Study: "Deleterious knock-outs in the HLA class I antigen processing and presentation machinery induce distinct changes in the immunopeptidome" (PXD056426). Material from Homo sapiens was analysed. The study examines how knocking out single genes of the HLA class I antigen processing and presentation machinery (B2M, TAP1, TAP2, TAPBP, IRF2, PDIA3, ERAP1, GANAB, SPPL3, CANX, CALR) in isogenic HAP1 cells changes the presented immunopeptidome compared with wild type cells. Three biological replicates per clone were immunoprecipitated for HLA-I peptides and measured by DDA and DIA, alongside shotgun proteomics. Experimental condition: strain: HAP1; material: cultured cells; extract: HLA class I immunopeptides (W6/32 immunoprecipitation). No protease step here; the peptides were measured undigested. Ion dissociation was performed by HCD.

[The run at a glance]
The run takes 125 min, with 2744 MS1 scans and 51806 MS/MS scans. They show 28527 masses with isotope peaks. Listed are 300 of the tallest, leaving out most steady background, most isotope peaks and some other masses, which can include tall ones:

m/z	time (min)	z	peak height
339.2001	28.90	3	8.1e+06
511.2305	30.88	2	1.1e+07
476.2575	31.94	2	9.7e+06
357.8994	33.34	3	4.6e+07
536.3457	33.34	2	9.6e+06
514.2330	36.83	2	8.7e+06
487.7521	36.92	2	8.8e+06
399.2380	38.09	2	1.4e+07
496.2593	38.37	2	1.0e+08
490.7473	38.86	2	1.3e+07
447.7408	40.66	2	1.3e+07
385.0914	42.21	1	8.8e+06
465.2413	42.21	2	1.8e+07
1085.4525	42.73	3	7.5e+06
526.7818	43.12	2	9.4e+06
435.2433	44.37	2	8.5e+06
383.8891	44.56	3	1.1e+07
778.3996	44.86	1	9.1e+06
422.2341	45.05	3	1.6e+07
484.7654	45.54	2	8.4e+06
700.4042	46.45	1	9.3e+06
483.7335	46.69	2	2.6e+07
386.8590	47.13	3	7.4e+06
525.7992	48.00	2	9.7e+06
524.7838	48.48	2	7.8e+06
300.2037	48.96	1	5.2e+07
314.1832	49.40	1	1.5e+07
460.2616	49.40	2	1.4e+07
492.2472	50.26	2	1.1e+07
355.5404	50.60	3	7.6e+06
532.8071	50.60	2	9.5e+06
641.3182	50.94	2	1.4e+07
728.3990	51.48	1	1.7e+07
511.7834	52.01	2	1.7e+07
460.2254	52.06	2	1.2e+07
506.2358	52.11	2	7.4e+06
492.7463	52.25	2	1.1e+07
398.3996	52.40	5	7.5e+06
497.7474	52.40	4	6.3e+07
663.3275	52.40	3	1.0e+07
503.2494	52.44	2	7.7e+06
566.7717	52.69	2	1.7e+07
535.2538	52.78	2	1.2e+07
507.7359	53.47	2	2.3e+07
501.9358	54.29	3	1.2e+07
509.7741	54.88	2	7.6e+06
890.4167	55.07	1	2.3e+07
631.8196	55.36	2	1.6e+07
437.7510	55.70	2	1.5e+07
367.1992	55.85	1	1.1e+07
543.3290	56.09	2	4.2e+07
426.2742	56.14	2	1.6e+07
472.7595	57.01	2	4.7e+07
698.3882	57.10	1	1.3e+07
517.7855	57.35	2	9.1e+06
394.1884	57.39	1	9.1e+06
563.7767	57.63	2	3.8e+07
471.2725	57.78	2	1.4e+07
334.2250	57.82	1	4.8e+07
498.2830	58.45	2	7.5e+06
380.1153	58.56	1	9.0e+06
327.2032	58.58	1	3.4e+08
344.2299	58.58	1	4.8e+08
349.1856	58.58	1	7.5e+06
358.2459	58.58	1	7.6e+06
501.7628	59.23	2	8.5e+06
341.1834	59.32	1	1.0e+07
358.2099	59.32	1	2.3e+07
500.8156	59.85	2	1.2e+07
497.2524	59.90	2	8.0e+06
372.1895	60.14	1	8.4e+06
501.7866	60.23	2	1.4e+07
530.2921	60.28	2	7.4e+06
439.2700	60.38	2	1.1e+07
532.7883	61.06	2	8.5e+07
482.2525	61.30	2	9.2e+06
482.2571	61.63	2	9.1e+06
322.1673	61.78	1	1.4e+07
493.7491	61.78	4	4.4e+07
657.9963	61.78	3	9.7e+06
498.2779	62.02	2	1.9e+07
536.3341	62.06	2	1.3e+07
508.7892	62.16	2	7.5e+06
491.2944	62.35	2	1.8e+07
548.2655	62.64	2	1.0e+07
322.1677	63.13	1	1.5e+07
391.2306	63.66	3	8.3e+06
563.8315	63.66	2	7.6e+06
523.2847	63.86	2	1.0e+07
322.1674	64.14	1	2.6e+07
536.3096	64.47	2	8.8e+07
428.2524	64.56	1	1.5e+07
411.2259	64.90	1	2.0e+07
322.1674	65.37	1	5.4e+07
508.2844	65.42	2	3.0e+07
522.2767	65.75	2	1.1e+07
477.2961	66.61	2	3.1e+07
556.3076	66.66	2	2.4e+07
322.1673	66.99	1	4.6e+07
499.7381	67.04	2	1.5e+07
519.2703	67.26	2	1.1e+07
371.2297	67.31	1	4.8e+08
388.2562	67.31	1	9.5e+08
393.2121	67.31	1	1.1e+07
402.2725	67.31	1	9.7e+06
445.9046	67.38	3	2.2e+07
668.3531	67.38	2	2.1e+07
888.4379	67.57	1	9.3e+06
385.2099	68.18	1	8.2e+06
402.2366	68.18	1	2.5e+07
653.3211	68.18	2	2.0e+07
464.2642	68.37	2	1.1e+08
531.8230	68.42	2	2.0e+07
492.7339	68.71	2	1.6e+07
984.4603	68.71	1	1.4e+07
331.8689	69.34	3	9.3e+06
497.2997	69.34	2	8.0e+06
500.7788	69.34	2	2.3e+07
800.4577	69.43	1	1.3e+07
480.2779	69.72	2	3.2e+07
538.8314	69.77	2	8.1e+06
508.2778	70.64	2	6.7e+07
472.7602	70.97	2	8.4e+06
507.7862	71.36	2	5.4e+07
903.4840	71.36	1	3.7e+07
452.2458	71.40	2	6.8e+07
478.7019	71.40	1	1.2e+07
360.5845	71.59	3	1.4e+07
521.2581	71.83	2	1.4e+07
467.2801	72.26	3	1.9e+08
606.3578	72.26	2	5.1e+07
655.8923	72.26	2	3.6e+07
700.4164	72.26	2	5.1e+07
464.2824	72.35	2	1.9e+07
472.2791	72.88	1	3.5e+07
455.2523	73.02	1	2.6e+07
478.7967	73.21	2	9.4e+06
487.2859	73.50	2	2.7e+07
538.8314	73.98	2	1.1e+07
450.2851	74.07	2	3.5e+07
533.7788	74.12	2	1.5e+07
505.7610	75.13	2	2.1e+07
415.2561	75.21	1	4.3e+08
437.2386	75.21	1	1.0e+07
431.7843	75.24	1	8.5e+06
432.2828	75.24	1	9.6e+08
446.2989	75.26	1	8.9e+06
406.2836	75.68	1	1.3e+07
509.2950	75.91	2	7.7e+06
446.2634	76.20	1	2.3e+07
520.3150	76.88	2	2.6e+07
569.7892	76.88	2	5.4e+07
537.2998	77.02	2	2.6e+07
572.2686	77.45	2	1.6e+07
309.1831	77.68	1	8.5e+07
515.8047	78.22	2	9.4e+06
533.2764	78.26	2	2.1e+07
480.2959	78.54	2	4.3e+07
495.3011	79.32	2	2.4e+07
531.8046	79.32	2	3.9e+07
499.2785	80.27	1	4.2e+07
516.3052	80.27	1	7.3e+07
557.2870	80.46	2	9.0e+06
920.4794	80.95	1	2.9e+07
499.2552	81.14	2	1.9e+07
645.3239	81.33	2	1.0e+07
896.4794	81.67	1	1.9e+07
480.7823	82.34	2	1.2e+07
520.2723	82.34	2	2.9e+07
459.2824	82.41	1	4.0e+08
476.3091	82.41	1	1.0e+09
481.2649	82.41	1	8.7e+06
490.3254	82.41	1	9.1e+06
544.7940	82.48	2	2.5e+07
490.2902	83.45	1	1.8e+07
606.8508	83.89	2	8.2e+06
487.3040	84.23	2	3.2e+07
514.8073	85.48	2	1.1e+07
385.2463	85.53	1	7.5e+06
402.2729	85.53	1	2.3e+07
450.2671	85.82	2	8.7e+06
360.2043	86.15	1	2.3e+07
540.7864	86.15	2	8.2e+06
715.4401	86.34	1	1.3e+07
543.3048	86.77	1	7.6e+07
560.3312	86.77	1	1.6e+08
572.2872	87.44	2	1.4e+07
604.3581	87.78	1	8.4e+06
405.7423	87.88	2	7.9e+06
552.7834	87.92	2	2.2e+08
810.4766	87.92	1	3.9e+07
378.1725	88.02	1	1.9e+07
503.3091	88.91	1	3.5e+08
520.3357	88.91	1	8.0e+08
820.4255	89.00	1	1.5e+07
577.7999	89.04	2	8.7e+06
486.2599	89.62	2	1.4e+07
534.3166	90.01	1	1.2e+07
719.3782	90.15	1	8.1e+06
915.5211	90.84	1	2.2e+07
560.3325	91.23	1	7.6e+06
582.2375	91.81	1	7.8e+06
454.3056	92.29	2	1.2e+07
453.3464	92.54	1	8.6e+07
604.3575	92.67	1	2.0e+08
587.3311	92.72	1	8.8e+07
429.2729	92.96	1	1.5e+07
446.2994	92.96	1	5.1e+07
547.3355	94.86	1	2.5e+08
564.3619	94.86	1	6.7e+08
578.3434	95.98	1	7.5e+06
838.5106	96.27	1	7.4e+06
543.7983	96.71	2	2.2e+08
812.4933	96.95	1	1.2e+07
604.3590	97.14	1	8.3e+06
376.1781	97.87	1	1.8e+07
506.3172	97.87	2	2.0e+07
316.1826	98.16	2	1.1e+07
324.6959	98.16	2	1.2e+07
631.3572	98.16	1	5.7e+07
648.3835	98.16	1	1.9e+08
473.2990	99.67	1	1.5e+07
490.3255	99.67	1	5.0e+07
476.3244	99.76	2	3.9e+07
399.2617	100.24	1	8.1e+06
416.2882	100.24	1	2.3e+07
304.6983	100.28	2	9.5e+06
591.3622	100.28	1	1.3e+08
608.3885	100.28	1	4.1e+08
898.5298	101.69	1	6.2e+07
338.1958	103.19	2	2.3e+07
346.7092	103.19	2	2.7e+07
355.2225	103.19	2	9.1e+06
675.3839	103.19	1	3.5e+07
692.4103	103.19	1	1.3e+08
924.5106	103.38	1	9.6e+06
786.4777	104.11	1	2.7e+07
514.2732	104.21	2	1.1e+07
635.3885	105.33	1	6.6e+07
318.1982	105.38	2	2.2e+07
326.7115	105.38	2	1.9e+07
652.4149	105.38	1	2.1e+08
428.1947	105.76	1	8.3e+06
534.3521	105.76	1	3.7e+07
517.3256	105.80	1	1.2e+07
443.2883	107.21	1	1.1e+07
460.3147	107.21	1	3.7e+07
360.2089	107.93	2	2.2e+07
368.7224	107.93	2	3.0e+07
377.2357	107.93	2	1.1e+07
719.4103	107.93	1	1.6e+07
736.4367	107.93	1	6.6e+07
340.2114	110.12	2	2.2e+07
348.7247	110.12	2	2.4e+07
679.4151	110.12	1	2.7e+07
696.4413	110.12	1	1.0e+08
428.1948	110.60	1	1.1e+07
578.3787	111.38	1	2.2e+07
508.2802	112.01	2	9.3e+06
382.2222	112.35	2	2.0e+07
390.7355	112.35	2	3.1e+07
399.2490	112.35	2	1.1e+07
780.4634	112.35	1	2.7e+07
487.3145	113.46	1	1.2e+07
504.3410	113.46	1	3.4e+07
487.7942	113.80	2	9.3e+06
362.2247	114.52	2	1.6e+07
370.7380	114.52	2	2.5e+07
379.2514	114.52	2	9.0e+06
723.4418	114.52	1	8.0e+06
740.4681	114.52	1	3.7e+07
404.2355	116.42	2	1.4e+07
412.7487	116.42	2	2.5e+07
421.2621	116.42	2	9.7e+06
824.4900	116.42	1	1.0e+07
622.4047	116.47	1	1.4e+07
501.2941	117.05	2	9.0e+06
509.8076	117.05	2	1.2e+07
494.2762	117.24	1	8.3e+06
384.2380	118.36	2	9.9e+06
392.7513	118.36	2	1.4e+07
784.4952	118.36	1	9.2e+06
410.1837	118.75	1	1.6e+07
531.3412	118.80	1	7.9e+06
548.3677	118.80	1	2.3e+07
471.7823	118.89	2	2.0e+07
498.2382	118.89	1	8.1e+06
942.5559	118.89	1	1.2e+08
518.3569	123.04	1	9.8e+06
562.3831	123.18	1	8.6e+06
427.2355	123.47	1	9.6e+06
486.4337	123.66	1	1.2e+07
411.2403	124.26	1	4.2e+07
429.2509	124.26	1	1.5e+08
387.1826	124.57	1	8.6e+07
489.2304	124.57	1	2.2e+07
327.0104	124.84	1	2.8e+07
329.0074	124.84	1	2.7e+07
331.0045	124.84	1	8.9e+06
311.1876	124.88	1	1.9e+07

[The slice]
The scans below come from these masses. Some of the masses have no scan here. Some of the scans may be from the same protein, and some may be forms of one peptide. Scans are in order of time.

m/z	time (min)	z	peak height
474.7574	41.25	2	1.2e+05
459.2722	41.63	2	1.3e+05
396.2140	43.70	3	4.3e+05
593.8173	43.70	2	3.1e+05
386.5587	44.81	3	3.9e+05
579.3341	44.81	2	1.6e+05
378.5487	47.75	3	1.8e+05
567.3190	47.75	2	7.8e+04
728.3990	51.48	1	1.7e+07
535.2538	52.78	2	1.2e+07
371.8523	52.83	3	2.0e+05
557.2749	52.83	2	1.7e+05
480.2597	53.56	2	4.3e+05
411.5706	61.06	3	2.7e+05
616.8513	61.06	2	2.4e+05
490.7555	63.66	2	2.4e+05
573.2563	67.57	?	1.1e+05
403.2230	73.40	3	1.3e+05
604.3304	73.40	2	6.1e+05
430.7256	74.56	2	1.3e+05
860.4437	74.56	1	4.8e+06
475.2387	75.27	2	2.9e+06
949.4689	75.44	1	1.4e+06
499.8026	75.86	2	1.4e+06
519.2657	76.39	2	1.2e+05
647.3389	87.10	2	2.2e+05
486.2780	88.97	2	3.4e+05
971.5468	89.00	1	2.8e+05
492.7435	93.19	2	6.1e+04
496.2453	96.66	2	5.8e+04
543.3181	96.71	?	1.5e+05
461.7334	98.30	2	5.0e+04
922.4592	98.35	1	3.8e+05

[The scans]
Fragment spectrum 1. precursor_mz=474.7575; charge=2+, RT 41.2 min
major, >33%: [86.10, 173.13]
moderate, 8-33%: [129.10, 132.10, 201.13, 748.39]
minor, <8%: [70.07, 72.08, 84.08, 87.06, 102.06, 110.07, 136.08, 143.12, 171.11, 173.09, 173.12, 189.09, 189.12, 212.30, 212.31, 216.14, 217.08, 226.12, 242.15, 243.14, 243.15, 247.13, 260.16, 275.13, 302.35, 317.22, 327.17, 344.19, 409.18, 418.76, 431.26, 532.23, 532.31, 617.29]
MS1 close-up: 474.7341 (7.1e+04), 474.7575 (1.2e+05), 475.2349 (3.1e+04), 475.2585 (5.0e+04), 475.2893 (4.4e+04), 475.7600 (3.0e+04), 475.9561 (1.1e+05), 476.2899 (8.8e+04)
Assigned peaks:
132.10	y1 +L
189.12	y2 +G
317.22	y3 +K
431.26	y4 +N
216.14	y4++
532.31	y5 +T
748.39	y7 +SE
201.13	b2 +SL
171.11	y2-H2O
173.13	a2
260.16	a3
189.09	SE-CO internal
217.08	SE internal
243.15	NK internal
344.19	TNK internal
84.08	imm(K-NH3)
86.10	imm(L/I)
87.06	imm(N)
102.06	imm(E)
Ranked matches:
1. SLSETNKGL, 0.99
Source protein: Protein PRRC2C (PRRC2C, Q9Y520)

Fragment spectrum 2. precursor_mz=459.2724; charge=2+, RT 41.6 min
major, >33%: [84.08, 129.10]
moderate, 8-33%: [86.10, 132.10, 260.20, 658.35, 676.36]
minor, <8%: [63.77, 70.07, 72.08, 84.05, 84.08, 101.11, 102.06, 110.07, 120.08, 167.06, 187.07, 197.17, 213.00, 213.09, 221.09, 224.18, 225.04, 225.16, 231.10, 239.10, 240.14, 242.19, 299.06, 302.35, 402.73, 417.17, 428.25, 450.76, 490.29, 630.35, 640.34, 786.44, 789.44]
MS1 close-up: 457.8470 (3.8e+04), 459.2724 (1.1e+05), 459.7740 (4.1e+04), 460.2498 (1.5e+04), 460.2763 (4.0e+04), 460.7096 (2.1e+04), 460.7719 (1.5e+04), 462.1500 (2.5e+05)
Assigned peaks:
132.10	y1 +L
260.20	y2 +K
490.29	y4 +TE
676.36	y6 +GE
789.44	y7 +L
242.19	b2 +KL
428.25	b4 +GE
658.35	b6 +TE
786.44	b7 +K
224.18	b2-H2O
225.16	b2-NH3
640.34	b6-H2O
101.11	a1
630.35	a6
450.76	precursor-NH3++
417.17	GETE internal
84.05	imm(E-H2O)
84.08	imm(K-NH3)
86.10	imm(L/I)
102.06	imm(E)
Ranked matches:
1. KLGETEKL, 0.99
Source protein: Importin subunit alpha-1 (KPNA2, P52292)

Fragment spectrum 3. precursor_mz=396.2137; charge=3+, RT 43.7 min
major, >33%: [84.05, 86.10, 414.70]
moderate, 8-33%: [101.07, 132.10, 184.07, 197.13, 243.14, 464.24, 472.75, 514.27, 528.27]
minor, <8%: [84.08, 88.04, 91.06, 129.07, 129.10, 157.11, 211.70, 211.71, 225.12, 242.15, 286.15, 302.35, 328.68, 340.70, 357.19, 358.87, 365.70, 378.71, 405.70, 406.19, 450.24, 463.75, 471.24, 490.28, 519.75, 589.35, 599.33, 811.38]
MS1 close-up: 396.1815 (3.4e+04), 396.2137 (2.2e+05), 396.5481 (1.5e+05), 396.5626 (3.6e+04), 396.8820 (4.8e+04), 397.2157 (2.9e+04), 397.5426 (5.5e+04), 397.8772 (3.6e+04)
Assigned peaks:
132.10	y1 +L
286.15	b2 +RE
328.68	b5++ +VRD
357.19	b6++ +G
414.70	b7++ +D
464.24	b8++ +V
528.27	b9++ +Q
242.15	y2-H2O
243.14	y2-NH3
811.38	b7-NH3
405.70	b7-H2O++
406.19	b7-NH3++
519.75	b9-NH3++
84.05	imm(E-H2O)
86.10	imm(L/I)
88.04	imm(D)
101.07	imm(Q)
Ranked matches:
1. REVRDGDVQL, 0.99
Source protein: Aldehyde dehydrogenase family 16 member A1 (ALDH16A1, Q8IZ83)

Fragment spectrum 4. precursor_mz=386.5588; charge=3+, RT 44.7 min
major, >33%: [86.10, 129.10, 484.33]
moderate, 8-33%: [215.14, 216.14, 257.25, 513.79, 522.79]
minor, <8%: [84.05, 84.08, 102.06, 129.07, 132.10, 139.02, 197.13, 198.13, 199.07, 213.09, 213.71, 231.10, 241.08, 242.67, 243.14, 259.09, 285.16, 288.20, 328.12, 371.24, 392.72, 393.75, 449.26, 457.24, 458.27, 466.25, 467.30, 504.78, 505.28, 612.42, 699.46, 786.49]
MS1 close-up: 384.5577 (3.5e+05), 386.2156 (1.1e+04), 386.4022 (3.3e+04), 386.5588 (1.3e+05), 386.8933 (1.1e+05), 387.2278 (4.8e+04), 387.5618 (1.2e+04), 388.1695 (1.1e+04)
Assigned peaks:
132.10	y1 +L
288.20	y2 +R
484.33	y4 +PV
242.67	y4++
612.42	y5 +K
699.46	y6 +S
786.49	y7 +S
393.75	y7++
458.27	y8++ +E
522.79	y9++ +E
243.14	b2 +IE
513.79	b9++
467.30	y4-NH3
449.26	y8-H2O++
504.78	b9-H2O++
215.14	a2
197.13	PV internal
198.13	SK-H2O internal
216.14	SK internal
231.10	EE-CO internal
241.08	EE-H2O internal
259.09	EE internal
84.05	imm(E-H2O)
84.08	imm(K-NH3)
86.10	imm(L/I)
102.06	imm(E)
505.28	b9-H2O++ isotope
Ranked matches:
1. IEESSKPVRL, 0.99
Source protein: General transcription factor IIF subunit 2 (GTF2F2, P13984)

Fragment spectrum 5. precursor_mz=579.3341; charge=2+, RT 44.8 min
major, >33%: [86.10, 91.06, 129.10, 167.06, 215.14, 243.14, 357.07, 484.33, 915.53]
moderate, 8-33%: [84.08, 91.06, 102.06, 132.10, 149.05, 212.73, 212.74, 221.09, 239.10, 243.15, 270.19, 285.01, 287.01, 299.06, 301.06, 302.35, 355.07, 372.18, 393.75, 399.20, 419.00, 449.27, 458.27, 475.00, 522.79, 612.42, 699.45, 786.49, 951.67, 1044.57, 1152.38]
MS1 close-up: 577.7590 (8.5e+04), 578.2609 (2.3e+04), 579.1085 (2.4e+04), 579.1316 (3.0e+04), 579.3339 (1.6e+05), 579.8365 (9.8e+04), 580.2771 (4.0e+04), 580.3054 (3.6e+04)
Same neutral mass as scan 4, in a different charge state and at about the same time. Shared peaks include scan 4's y1, y4, y5, y6, y7, y7++, y8++ and y9++.
Assigned peaks:
132.10	y1 +L
484.33	y4 +PVR
612.42	y5 +K
699.45	y6 +S
786.49	y7 +S
393.75	y7++
915.53	y8 +E
458.27	y8++
1044.57	y9 +E
522.79	y9++
243.14	b2 +IE
372.18	b3 +E
270.19	y2-H2O
449.27	y8-H2O++
215.14	a2
84.08	imm(K-NH3)
86.10	imm(L/I)
102.06	imm(E)
Ranked matches:
1. IEESSKPVRL, 0.99
Source protein: General transcription factor IIF subunit 2 (GTF2F2, P13984)

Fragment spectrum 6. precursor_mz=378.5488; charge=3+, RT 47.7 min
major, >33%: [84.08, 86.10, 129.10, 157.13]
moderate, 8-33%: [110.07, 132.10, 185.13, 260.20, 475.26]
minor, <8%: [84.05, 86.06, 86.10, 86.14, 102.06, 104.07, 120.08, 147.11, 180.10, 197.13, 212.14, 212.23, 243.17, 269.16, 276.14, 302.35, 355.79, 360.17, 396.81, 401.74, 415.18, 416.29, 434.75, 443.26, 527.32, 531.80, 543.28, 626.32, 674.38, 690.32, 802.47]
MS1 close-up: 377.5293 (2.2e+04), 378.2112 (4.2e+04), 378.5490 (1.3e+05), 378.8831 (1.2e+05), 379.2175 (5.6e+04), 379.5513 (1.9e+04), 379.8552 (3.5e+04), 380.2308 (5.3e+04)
Assigned peaks:
132.10	y1 +L
260.20	y2 +K
416.29	y4 +GV
674.38	y6 +EE
802.47	y7 +K
401.74	y7++
475.26	y8++ +M[+15.9949]
531.80	y9++ +L
185.13	b2 +AL
243.17	y2-NH3
527.32	y5-H2O
443.26	y8-CH4SO++
157.13	a2
276.14	M[+15.9949]K internal
415.18	EEGV internal
84.05	imm(E-H2O)
84.08	imm(K-NH3)
86.10	imm(L/I)
102.06	imm(E)
Ranked matches:
1. ALM[+15.9949]KEEGVKL, 0.99
Source protein: Activator of 90 kDa heat shock protein ATPase homolog 1 (AHSA1, O95433)

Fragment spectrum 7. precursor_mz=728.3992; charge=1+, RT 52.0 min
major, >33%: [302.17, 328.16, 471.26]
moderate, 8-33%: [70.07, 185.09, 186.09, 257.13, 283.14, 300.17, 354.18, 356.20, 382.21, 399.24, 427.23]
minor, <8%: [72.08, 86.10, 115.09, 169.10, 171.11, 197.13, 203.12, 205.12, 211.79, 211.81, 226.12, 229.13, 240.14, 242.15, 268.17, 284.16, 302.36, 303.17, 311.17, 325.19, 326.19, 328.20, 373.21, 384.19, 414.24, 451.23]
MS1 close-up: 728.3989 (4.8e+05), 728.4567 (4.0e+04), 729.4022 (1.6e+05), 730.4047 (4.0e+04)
Assigned peaks:
205.12	y2 +SV
302.17	y3 +P
373.21	y4 +A
171.11	b2 +AV
242.15	b3 +A
356.20	b5 +GG
427.23	b6 +A
284.16	y3-H2O
328.20	a5
399.24	a6
186.09	AGG internal
226.12	GAP internal
257.13	AGGA internal
283.14	GGAP internal
70.07	imm(P)
72.08	imm(V)
Ranked matches:
1. AVAGGAPSV, 0.99
Source protein: Proteasome subunit alpha type-2 (PSMA2, P25787)

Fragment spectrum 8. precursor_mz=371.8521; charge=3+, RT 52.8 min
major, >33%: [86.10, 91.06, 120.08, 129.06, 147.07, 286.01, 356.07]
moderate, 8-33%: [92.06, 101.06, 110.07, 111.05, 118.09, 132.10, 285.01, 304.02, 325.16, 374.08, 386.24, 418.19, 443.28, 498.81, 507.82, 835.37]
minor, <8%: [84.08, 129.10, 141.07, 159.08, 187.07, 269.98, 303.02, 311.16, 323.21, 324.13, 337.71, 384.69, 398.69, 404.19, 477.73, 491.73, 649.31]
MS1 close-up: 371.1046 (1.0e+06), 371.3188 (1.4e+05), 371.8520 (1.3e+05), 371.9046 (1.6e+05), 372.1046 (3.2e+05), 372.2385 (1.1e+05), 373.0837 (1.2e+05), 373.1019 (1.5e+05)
Assigned peaks:
132.10	y1 +I
187.07	b2 +GE
324.13	b3 +H
835.37	b7
418.19	b7++
491.73	b8++ +F
159.08	a2
86.10	imm(L/I)
110.07	imm(H)
120.08	imm(F)
Ranked matches:
1. GEHERPEFI, 0.98
Source protein: Cytochrome c oxidase subunit 6A1, mitochondrial (COX6A1, P12074)

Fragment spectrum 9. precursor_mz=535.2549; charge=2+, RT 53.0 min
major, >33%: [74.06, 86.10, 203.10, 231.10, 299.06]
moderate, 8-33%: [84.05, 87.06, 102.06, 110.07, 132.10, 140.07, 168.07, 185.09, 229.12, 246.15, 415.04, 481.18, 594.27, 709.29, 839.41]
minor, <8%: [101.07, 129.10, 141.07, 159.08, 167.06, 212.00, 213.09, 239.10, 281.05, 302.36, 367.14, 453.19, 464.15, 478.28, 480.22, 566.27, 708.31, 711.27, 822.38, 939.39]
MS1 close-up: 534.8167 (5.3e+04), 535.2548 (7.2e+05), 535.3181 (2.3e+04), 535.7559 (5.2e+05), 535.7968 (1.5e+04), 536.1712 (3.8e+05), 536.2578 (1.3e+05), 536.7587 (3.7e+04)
Assigned peaks:
132.10	y1 +L
246.15	y2 +N
839.41	y7
231.10	b2 +TE
711.27	b6
229.12	y2-NH3
822.38	y7-NH3
213.09	b2-H2O
74.06	a1
203.10	a2
367.14	NDH internal
480.22	NDHI internal
481.18	NNDH internal
84.05	imm(E-H2O)
86.10	imm(L/I)
87.06	imm(N)
102.06	imm(E)
110.07	imm(H)
Ranked matches:
1. TENNDHINL, 0.99
Source protein: Small ubiquitin-related modifier 2 (SUMO2, P61956)

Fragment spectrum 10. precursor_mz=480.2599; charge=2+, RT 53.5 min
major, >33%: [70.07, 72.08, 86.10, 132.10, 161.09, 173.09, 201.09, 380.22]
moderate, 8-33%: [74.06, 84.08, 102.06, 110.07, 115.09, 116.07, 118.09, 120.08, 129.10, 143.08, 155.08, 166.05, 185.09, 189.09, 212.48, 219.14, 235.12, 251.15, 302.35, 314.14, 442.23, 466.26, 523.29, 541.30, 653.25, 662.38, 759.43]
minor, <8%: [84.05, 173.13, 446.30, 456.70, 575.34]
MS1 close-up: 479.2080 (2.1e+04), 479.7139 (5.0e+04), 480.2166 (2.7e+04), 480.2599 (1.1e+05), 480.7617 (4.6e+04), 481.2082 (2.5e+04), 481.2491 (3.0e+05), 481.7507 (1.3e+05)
Assigned peaks:
132.10	y1 +L
219.14	y2 +S
446.30	y4 +KV
575.34	y5 +E
662.38	y6 +S
759.43	y7 +P
380.22	y7++
201.09	b2 +AE
173.09	a2
185.09	PS internal
314.14	EPS internal
442.23	PSEK internal
541.30	PSEKV internal
70.07	imm(P)
72.08	imm(V)
84.05	imm(E-H2O)
84.08	imm(K-NH3)
86.10	imm(L/I)
102.06	imm(E)
Ranked matches:
1. AEPSEKVSL, 0.99
Source protein: CD109 antigen (CD109, Q6YHK3)

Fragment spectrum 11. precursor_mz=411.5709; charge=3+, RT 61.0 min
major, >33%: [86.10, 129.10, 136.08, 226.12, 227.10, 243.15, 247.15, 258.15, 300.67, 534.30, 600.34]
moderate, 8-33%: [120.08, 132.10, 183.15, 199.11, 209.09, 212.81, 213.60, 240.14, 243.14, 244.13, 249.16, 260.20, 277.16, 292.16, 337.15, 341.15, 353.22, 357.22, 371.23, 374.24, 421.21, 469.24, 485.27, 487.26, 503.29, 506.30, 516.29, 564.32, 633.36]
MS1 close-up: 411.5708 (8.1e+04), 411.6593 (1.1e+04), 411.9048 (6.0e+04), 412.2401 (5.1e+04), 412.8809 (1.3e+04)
Assigned peaks:
132.10	y1 +L
260.20	y2 +K
374.24	y3 +N
503.29	y4 +E
600.34	y5 +P
300.67	y5++
258.15	b2 +KE
371.23	b3 +L
534.30	b4 +Y
633.36	b5 +V
487.26	b8++ +PEN
357.22	y3-NH3
485.27	y4-H2O
292.16	y5-NH3++
240.14	b2-H2O
353.22	b3-H2O
516.29	b4-H2O
506.30	a4
199.11	PE-CO internal
209.09	PE-H2O internal
227.10	PE internal
243.14	EL internal
243.15	NK internal
249.16	LY-CO internal
277.16	LY internal
341.15	PEN internal
469.24	PENK internal
86.10	imm(L/I)
136.08	imm(Y)
Ranked matches:
1. KELYVPENKL, 0.99
Source protein: Bifunctional 3'-phosphoadenosine 5'-phosphosulfate synthase 1 (PAPSS1, O43252)

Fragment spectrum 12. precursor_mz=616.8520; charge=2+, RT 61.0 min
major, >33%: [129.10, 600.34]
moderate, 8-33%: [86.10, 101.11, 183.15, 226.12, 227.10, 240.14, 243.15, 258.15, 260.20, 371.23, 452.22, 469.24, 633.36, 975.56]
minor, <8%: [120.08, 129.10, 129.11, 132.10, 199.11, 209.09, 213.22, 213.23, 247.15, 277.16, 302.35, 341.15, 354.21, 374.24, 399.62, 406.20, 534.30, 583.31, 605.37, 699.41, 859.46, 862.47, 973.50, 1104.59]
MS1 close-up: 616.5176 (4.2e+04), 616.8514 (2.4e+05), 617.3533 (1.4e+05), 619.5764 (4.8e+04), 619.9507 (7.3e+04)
Same neutral mass as scan 11, at another charge and at about the same time. Shared peaks include scan 11's b2, b3, b4, b5, y1, y2, y3 and y5.
Assigned peaks:
132.10	y1 +L
260.20	y2 +K
374.24	y3 +N
600.34	y5 +PE
699.41	y6 +V
862.47	y7 +Y
975.56	y8 +L
258.15	b2 +KE
371.23	b3 +L
534.30	b4 +Y
633.36	b5 +V
859.46	b7 +PE
973.50	b8 +N
583.31	y5-NH3
240.14	b2-H2O
354.21	b3-NH3
101.11	a1
605.37	a5
199.11	PE-CO internal
209.09	PE-H2O internal
227.10	PE internal
243.15	NK internal
277.16	LY internal
341.15	PEN internal
406.20	ELY internal
469.24	PENK internal
86.10	imm(L/I)
Ranked matches:
1. KELYVPENKL, 0.99
Source protein: Bifunctional 3'-phosphoadenosine 5'-phosphosulfate synthase 1 (PAPSS1, O43252)

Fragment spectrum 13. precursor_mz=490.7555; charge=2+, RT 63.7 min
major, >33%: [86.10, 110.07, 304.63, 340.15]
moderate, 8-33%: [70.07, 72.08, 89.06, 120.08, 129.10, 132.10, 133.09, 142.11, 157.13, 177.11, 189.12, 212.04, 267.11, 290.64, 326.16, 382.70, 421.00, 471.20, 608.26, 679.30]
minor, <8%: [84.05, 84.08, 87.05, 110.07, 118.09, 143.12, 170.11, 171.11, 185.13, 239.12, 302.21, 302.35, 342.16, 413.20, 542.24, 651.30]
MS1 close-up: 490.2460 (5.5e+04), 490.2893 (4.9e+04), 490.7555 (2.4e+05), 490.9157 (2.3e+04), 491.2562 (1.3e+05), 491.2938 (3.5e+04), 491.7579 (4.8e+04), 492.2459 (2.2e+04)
Assigned peaks:
132.10	y1 +L
189.12	y2 +G
302.21	y3 +L
267.11	b2 +HE
471.20	b4 +FG
608.26	b5 +H
304.63	b5++
679.30	b6 +A
340.15	b6++
171.11	y2-H2O
239.12	a2
651.30	a6
157.13	AL-CO internal
185.13	AL internal
342.16	FGH internal
413.20	FGHA internal
84.05	imm(E-H2O)
86.10	imm(L/I)
110.07	imm(H)
120.08	imm(F)
Ranked matches:
1. HEFGHALGL, 0.50
2. HEFGHAIGL, 0.50
Leucine and isoleucine cannot be told apart here.
Source protein: Matrix metalloproteinase-17 (MMP17, Q9ULZ9) (or a close relative)

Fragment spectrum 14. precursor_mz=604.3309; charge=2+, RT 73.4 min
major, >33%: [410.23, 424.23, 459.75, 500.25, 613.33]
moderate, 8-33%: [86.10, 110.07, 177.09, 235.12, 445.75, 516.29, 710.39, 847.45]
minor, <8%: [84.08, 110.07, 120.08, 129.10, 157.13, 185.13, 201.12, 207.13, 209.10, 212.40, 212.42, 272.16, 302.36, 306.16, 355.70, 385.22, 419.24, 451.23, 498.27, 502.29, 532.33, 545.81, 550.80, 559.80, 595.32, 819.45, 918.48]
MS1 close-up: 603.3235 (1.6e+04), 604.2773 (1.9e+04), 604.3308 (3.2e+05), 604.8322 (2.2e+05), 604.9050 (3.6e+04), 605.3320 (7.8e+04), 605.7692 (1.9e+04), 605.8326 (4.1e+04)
Assigned peaks:
177.09	y2 +SA
498.27	y5 +HAL
595.32	y6 +P
385.22	b3 +RLD
500.25	b4 +D
613.33	b5 +L
710.39	b6 +P
355.70	b6++
847.45	b7 +H
424.23	b7++
918.48	b8 +A
459.75	b8++
516.29	b9++ +L
559.80	b10++ +S
272.16	y3-H2O
451.23	b8-NH3++
550.80	b10-H2O++
819.45	a7
157.13	AL-CO internal
185.13	AL internal
201.12	LS internal
207.13	PH-CO internal
209.10	HA internal
235.12	PH internal
306.16	PHA internal
419.24	LPHA internal
86.10	imm(L/I)
110.07	imm(H)
Ranked matches:
1. RLDDLPHALSA, 0.99
Source protein: Hemoglobin subunit theta-1 (HBQ1, P09105) (or a close relative)

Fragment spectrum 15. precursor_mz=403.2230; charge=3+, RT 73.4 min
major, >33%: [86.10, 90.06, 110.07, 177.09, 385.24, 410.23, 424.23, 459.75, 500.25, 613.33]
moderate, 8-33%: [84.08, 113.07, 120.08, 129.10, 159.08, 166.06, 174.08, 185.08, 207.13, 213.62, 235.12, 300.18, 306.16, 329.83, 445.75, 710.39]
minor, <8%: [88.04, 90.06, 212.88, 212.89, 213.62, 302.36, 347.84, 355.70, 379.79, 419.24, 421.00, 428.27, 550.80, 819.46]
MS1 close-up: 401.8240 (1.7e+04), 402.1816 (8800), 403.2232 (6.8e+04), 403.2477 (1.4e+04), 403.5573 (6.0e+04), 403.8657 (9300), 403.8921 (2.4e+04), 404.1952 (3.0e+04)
The same neutral mass as scan 14, at another charge and at about the same time. Recurring here: scan 14's b4, b5, b6, b6++, b7++, b8++ and y2.
Assigned peaks:
90.06	y1 +A
177.09	y2 +S
500.25	b4
613.33	b5 +L
710.39	b6 +P
355.70	b6++
424.23	b7++ +H
459.75	b8++ +A
159.08	y2-H2O
550.80	b10-H2O++
207.13	PH-CO internal
235.12	PH internal
306.16	PHA internal
419.24	LPHA internal
86.10	imm(L/I)
88.04	imm(D)
110.07	imm(H)
Ranked matches:
1. RLDDLPHALSA, 0.99
Source protein: Hemoglobin subunit theta-1 (HBQ1, P09105) (or a close relative)

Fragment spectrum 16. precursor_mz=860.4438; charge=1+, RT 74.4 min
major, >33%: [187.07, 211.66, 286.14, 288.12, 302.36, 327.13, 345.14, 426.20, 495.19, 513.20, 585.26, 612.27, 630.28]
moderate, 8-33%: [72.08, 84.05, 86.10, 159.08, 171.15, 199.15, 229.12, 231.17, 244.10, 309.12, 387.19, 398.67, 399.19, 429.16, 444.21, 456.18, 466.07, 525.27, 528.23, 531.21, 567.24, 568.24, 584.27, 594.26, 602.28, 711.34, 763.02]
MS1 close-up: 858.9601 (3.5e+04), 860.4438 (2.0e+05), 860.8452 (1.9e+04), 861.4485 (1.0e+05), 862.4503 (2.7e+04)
Assigned peaks:
231.17	y2 +VL
187.07	b2 +GE
244.10	b3 +G
345.14	b4 +T
531.21	b6 +GE
630.28	b7 +V
327.13	b4-H2O
513.20	b6-H2O
612.27	b7-H2O
711.34	b8-H2O
159.08	a2
602.28	a7
171.15	VV-CO internal
199.15	VV internal
229.12	EV internal
286.14	GEV internal
288.12	EGT internal
387.19	TGEV internal
72.08	imm(V)
84.05	imm(E-H2O)
86.10	imm(L/I)
Ranked matches:
1. GEGTGEVVL, 0.98
Source protein: Intraflagellar transport protein 57 homolog (IFT57, Q9NWB7)

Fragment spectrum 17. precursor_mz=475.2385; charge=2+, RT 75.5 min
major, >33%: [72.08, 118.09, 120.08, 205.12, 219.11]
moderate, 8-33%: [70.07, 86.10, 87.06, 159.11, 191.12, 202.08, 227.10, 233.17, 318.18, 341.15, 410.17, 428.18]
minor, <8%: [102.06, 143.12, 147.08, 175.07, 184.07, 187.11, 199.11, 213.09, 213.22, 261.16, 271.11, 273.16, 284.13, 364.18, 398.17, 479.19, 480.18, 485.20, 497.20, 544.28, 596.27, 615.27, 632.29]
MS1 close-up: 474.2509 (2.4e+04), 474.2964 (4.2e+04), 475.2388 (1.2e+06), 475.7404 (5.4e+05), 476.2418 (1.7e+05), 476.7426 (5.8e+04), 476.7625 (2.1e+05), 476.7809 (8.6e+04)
Assigned peaks:
118.09	y1 +V
205.12	y2 +S
632.29	y6
219.11	b2 +FA
318.18	b3 +V
544.28	b5 +PE
187.11	y2-H2O
615.27	y6-NH3
191.12	a2
147.08	SS-CO internal
175.07	SS internal
184.07	NS-H2O internal
199.11	PE-CO internal
202.08	NS internal
227.10	PE internal
341.15	PEN internal
428.18	PENS internal
70.07	imm(P)
72.08	imm(V)
87.06	imm(N)
102.06	imm(E)
120.08	imm(F)
Ranked matches:
1. FAVPENSSV, 0.99
Source protein: Ubiquilin-1 (UBQLN1, Q9UMX0) (or a close relative)

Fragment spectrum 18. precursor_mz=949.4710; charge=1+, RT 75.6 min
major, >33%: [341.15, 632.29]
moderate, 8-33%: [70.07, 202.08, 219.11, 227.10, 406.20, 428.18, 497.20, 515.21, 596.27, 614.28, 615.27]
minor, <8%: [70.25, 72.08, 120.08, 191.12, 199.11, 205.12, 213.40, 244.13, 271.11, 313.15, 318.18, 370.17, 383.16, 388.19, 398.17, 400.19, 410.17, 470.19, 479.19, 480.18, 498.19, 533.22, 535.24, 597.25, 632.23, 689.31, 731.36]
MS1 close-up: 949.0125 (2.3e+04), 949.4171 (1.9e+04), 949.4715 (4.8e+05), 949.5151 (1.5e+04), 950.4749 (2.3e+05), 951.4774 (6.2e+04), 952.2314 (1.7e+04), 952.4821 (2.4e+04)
Same neutral mass as scan 17, in a different charge state and at about the same time. Shared peaks include that scan's b2, b3, y2 and y6.
Assigned peaks:
205.12	y2 +SV
406.20	y4 +NS
535.24	y5 +E
632.29	y6 +P
731.36	y7 +V
219.11	b2 +FA
318.18	b3 +V
388.19	y4-H2O
614.28	y6-H2O
615.27	y6-NH3
191.12	a2
199.11	PE-CO internal
202.08	NS internal
227.10	PE internal
341.15	PEN internal
428.18	PENS internal
515.21	PENSS internal
70.07	imm(P)
72.08	imm(V)
120.08	imm(F)
Ranked matches:
1. FAVPENSSV, 0.99
Source protein: Ubiquilin-1 (UBQLN1, Q9UMX0) (or a close relative)

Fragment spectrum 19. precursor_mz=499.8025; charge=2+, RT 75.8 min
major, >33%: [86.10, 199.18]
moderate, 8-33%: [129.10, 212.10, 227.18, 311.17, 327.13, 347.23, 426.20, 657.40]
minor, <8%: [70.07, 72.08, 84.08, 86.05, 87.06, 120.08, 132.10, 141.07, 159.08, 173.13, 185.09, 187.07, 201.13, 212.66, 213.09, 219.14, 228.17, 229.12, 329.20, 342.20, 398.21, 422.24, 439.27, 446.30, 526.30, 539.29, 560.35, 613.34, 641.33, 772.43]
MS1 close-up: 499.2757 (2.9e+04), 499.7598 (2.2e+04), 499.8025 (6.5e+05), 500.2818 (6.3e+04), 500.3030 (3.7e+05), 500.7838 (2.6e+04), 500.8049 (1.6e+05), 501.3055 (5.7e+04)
Assigned peaks:
132.10	y1 +I
219.14	y2 +S
347.23	y3 +K
446.30	y4 +V
560.35	y5 +N
657.40	y6 +P
329.20	y6++
772.43	y7 +D
227.18	b2 +LL
342.20	b3 +D
201.13	y2-H2O
199.18	a2
185.09	DP-CO internal
212.10	PN internal
213.09	DP internal
228.17	VK internal
229.12	LD internal
311.17	PNV internal
327.13	DPN internal
426.20	DPNV internal
439.27	PNVK internal
526.30	PNVKS internal
70.07	imm(P)
72.08	imm(V)
84.08	imm(K-NH3)
86.10	imm(L/I)
87.06	imm(N)
Ranked matches:
1. LLDPNVKSI, 0.99
Source protein: ERI1 exoribonuclease 3 (ERI3, O43414)

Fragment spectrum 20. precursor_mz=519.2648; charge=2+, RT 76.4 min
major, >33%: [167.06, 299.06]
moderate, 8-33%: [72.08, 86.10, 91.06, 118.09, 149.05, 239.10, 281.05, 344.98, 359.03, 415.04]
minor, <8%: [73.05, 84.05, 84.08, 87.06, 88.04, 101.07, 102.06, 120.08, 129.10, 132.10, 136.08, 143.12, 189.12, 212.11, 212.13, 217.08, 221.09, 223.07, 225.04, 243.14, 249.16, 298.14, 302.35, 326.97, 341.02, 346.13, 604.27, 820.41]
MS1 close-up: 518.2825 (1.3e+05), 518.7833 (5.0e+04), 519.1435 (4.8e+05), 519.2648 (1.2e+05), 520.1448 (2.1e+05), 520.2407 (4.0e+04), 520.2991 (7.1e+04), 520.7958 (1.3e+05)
Assigned peaks:
118.09	y1 +V
189.12	y2 +A
217.08	b2 +SE
346.13	b3 +E
72.08	imm(V)
84.05	imm(E-H2O)
84.08	imm(K-NH3)
102.06	imm(E)
120.08	imm(F)
Ranked matches:
1. SEEKVFEAV, 0.35
Source protein: Kelch-like protein 2 (KLHL2, O95198) (or a close relative), if the peptide is right

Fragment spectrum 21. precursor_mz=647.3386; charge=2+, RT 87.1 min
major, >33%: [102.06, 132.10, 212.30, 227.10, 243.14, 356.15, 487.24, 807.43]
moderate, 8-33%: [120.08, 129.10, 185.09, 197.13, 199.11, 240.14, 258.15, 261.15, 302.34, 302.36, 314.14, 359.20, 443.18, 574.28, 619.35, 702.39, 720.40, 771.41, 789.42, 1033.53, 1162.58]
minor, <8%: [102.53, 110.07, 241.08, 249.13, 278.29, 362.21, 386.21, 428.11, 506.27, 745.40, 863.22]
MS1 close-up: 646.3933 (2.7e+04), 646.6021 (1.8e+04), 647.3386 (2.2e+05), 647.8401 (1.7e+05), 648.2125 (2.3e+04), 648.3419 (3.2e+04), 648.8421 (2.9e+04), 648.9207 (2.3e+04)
Assigned peaks:
132.10	y1 +L
261.15	y2 +E
487.24	y4 +PE
574.28	y5 +S
258.15	b2 +KE
359.20	b3 +T
506.27	b4 +F
619.35	b5 +L
720.40	b6 +T
807.43	b7 +S
1033.53	b9 +PE
1162.58	b10 +E
243.14	y2-H2O
240.14	b2-H2O
702.39	b6-H2O
789.42	b7-H2O
185.09	SP internal
199.11	PE-CO internal
227.10	PE internal
249.13	TF internal
314.14	SPE internal
356.15	PEE internal
362.21	TFL internal
443.18	SPEE internal
102.06	imm(E)
120.08	imm(F)
Ranked matches:
1. KETFLTSPEEL, 0.99
Source protein: Activator of 90 kDa heat shock protein ATPase homolog 1 (AHSA1, O95433)

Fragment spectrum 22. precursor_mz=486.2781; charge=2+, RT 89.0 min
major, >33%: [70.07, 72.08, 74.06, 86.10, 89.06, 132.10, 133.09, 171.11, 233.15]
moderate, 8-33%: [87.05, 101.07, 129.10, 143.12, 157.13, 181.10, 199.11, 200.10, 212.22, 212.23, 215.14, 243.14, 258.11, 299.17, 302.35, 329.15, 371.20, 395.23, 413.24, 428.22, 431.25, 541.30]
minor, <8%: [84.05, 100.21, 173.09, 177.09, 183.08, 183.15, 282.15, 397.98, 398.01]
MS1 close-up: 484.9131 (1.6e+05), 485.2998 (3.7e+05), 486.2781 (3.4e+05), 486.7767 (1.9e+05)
Assigned peaks:
132.10	y1 +L
233.15	y2 +T
431.25	y4 +PT
171.11	b2 +VA
299.17	b3 +Q
428.22	b4 +E
541.30	b5 +L
215.14	y2-H2O
413.24	y4-H2O
282.15	b3-NH3
143.12	a2
181.10	PT-H2O internal
199.11	PT internal
200.10	AQ internal
243.14	EL internal
258.11	QE internal
329.15	AQE internal
371.20	QEL internal
70.07	imm(P)
72.08	imm(V)
74.06	imm(T)
84.05	imm(E-H2O)
86.10	imm(L/I)
101.07	imm(Q)
Ranked matches:
1. VAQELPTTL, 0.99
Source protein: Protein SON (SON, P18583)

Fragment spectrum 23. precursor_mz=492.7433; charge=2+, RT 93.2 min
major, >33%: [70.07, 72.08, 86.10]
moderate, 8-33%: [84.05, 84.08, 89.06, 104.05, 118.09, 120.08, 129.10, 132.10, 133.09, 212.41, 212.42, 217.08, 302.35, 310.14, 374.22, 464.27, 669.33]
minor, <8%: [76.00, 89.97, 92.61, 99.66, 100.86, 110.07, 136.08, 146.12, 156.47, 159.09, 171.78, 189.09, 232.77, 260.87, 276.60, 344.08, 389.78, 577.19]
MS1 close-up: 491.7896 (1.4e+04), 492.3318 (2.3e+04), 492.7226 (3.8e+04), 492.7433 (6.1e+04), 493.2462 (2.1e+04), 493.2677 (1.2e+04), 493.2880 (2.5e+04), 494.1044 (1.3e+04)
Assigned peaks: none made
Ranked matches: no confident match

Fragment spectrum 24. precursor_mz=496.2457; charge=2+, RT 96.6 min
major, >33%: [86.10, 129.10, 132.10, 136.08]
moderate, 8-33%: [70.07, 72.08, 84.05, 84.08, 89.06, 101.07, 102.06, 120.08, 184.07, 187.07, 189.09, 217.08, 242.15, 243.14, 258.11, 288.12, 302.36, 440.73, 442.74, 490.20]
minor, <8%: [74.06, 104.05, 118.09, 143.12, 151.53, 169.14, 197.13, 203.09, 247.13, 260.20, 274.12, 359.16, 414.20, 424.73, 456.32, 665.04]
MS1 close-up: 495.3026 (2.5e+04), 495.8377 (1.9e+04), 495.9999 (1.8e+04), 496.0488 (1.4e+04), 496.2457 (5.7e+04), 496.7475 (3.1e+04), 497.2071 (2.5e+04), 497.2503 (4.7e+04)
Assigned peaks:
132.10	y1 +L
217.08	b2 +SE
288.12	b3 +A
359.16	b4 +A
490.20	b5 +M
243.14	y2-H2O
189.09	a2
274.12	AAM internal
84.05	imm(E-H2O)
86.10	imm(L/I)
101.07	imm(Q)
102.06	imm(E)
104.05	imm(M)
Ranked matches:
1. SEAAMLQEL, 0.98
Source protein: Protein arginine N-methyltransferase 5 (PRMT5, O14744)

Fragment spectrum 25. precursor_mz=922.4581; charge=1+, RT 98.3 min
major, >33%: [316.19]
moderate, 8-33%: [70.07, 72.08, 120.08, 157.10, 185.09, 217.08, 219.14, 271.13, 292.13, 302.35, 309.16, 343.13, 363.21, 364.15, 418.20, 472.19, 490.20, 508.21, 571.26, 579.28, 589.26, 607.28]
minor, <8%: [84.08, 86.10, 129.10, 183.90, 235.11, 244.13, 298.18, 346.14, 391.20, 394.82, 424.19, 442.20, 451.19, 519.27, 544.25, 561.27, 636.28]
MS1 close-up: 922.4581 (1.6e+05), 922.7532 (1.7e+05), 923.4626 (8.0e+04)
Assigned peaks:
219.14	y2 +SL
316.19	y3 +P
217.08	b2 +SE
364.15	b3 +F
451.19	b4 +S
508.21	b5 +G
607.28	b6 +V
298.18	y3-H2O
490.20	b5-H2O
589.26	b6-H2O
579.28	a6
129.10	GV-CO internal
157.10	GV internal
185.09	PS internal
235.11	FS internal
244.13	SGV internal
292.13	FSG internal
391.20	FSGV internal
70.07	imm(P)
72.08	imm(V)
86.10	imm(L/I)
120.08	imm(F)
Ranked matches:
1. SEFSGVPSL, 0.99
Source protein: BCL-6 corepressor-like protein 1 (BCORL1, Q5H9F3)

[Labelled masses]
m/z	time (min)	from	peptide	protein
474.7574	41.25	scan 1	SLSETNKGL	PRRC2C
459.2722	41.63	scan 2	KLGETEKL	KPNA2
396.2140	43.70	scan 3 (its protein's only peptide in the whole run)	REVRDGDVQL	ALDH16A1 (rests on one peptide)
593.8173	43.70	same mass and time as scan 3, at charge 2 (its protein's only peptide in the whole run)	REVRDGDVQL	ALDH16A1 (rests on one peptide)
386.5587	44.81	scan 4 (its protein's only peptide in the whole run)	IEESSKPVRL	GTF2F2 (rests on one peptide)
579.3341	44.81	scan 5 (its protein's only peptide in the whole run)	IEESSKPVRL	GTF2F2 (rests on one peptide)
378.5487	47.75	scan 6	ALM[+15.9949]KEEGVKL	AHSA1
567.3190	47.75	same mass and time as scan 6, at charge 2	ALM[+15.9949]KEEGVKL	AHSA1
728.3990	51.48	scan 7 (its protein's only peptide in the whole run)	AVAGGAPSV	PSMA2 (rests on one peptide)
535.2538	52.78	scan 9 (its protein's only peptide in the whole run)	TENNDHINL	SUMO2 (rests on one peptide)
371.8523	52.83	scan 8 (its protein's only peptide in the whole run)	GEHERPEFI	COX6A1 (rests on one peptide)
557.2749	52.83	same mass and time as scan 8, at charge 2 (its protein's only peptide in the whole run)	GEHERPEFI	COX6A1 (rests on one peptide)
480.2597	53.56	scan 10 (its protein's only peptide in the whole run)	AEPSEKVSL	CD109 (rests on one peptide)
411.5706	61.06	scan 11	KELYVPENKL	PAPSS1
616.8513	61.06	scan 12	KELYVPENKL	PAPSS1
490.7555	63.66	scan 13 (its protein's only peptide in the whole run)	HEFGHALGL (I or L uncertain)	MMP17 (or a close relative) (rests on one peptide)
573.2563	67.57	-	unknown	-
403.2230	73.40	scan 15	RLDDLPHALSA	HBQ1 (or a close relative)
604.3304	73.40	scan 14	RLDDLPHALSA	HBQ1 (or a close relative)
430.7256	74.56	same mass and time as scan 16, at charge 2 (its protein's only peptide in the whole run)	GEGTGEVVL	IFT57 (rests on one peptide)
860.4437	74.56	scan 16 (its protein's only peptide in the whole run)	GEGTGEVVL	IFT57 (rests on one peptide)
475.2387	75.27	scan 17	FAVPENSSV	UBQLN1 (or a close relative)
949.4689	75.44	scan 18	FAVPENSSV	UBQLN1 (or a close relative)
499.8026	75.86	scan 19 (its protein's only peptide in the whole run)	LLDPNVKSI	ERI3 (rests on one peptide)
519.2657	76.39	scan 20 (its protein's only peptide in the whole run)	SEEKVFEAV (only a guess)	KLHL2 (or a close relative), if the peptide is right (rests on one peptide)
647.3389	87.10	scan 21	KETFLTSPEEL	AHSA1
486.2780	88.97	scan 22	VAQELPTTL	SON
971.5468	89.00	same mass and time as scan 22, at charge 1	VAQELPTTL	SON
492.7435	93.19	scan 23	unknown	-
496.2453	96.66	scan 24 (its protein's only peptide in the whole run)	SEAAMLQEL	PRMT5 (rests on one peptide)
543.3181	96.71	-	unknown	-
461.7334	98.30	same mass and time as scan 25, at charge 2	SEFSGVPSL	BCORL1
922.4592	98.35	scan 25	SEFSGVPSL	BCORL1

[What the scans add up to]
- Scans 6 and 21: 2 peptides of Activator of 90 kDa heat shock protein ATPase homolog 1 (AHSA1, O95433). These scans cover residues 134-143 and 212-222 of its 338 residues.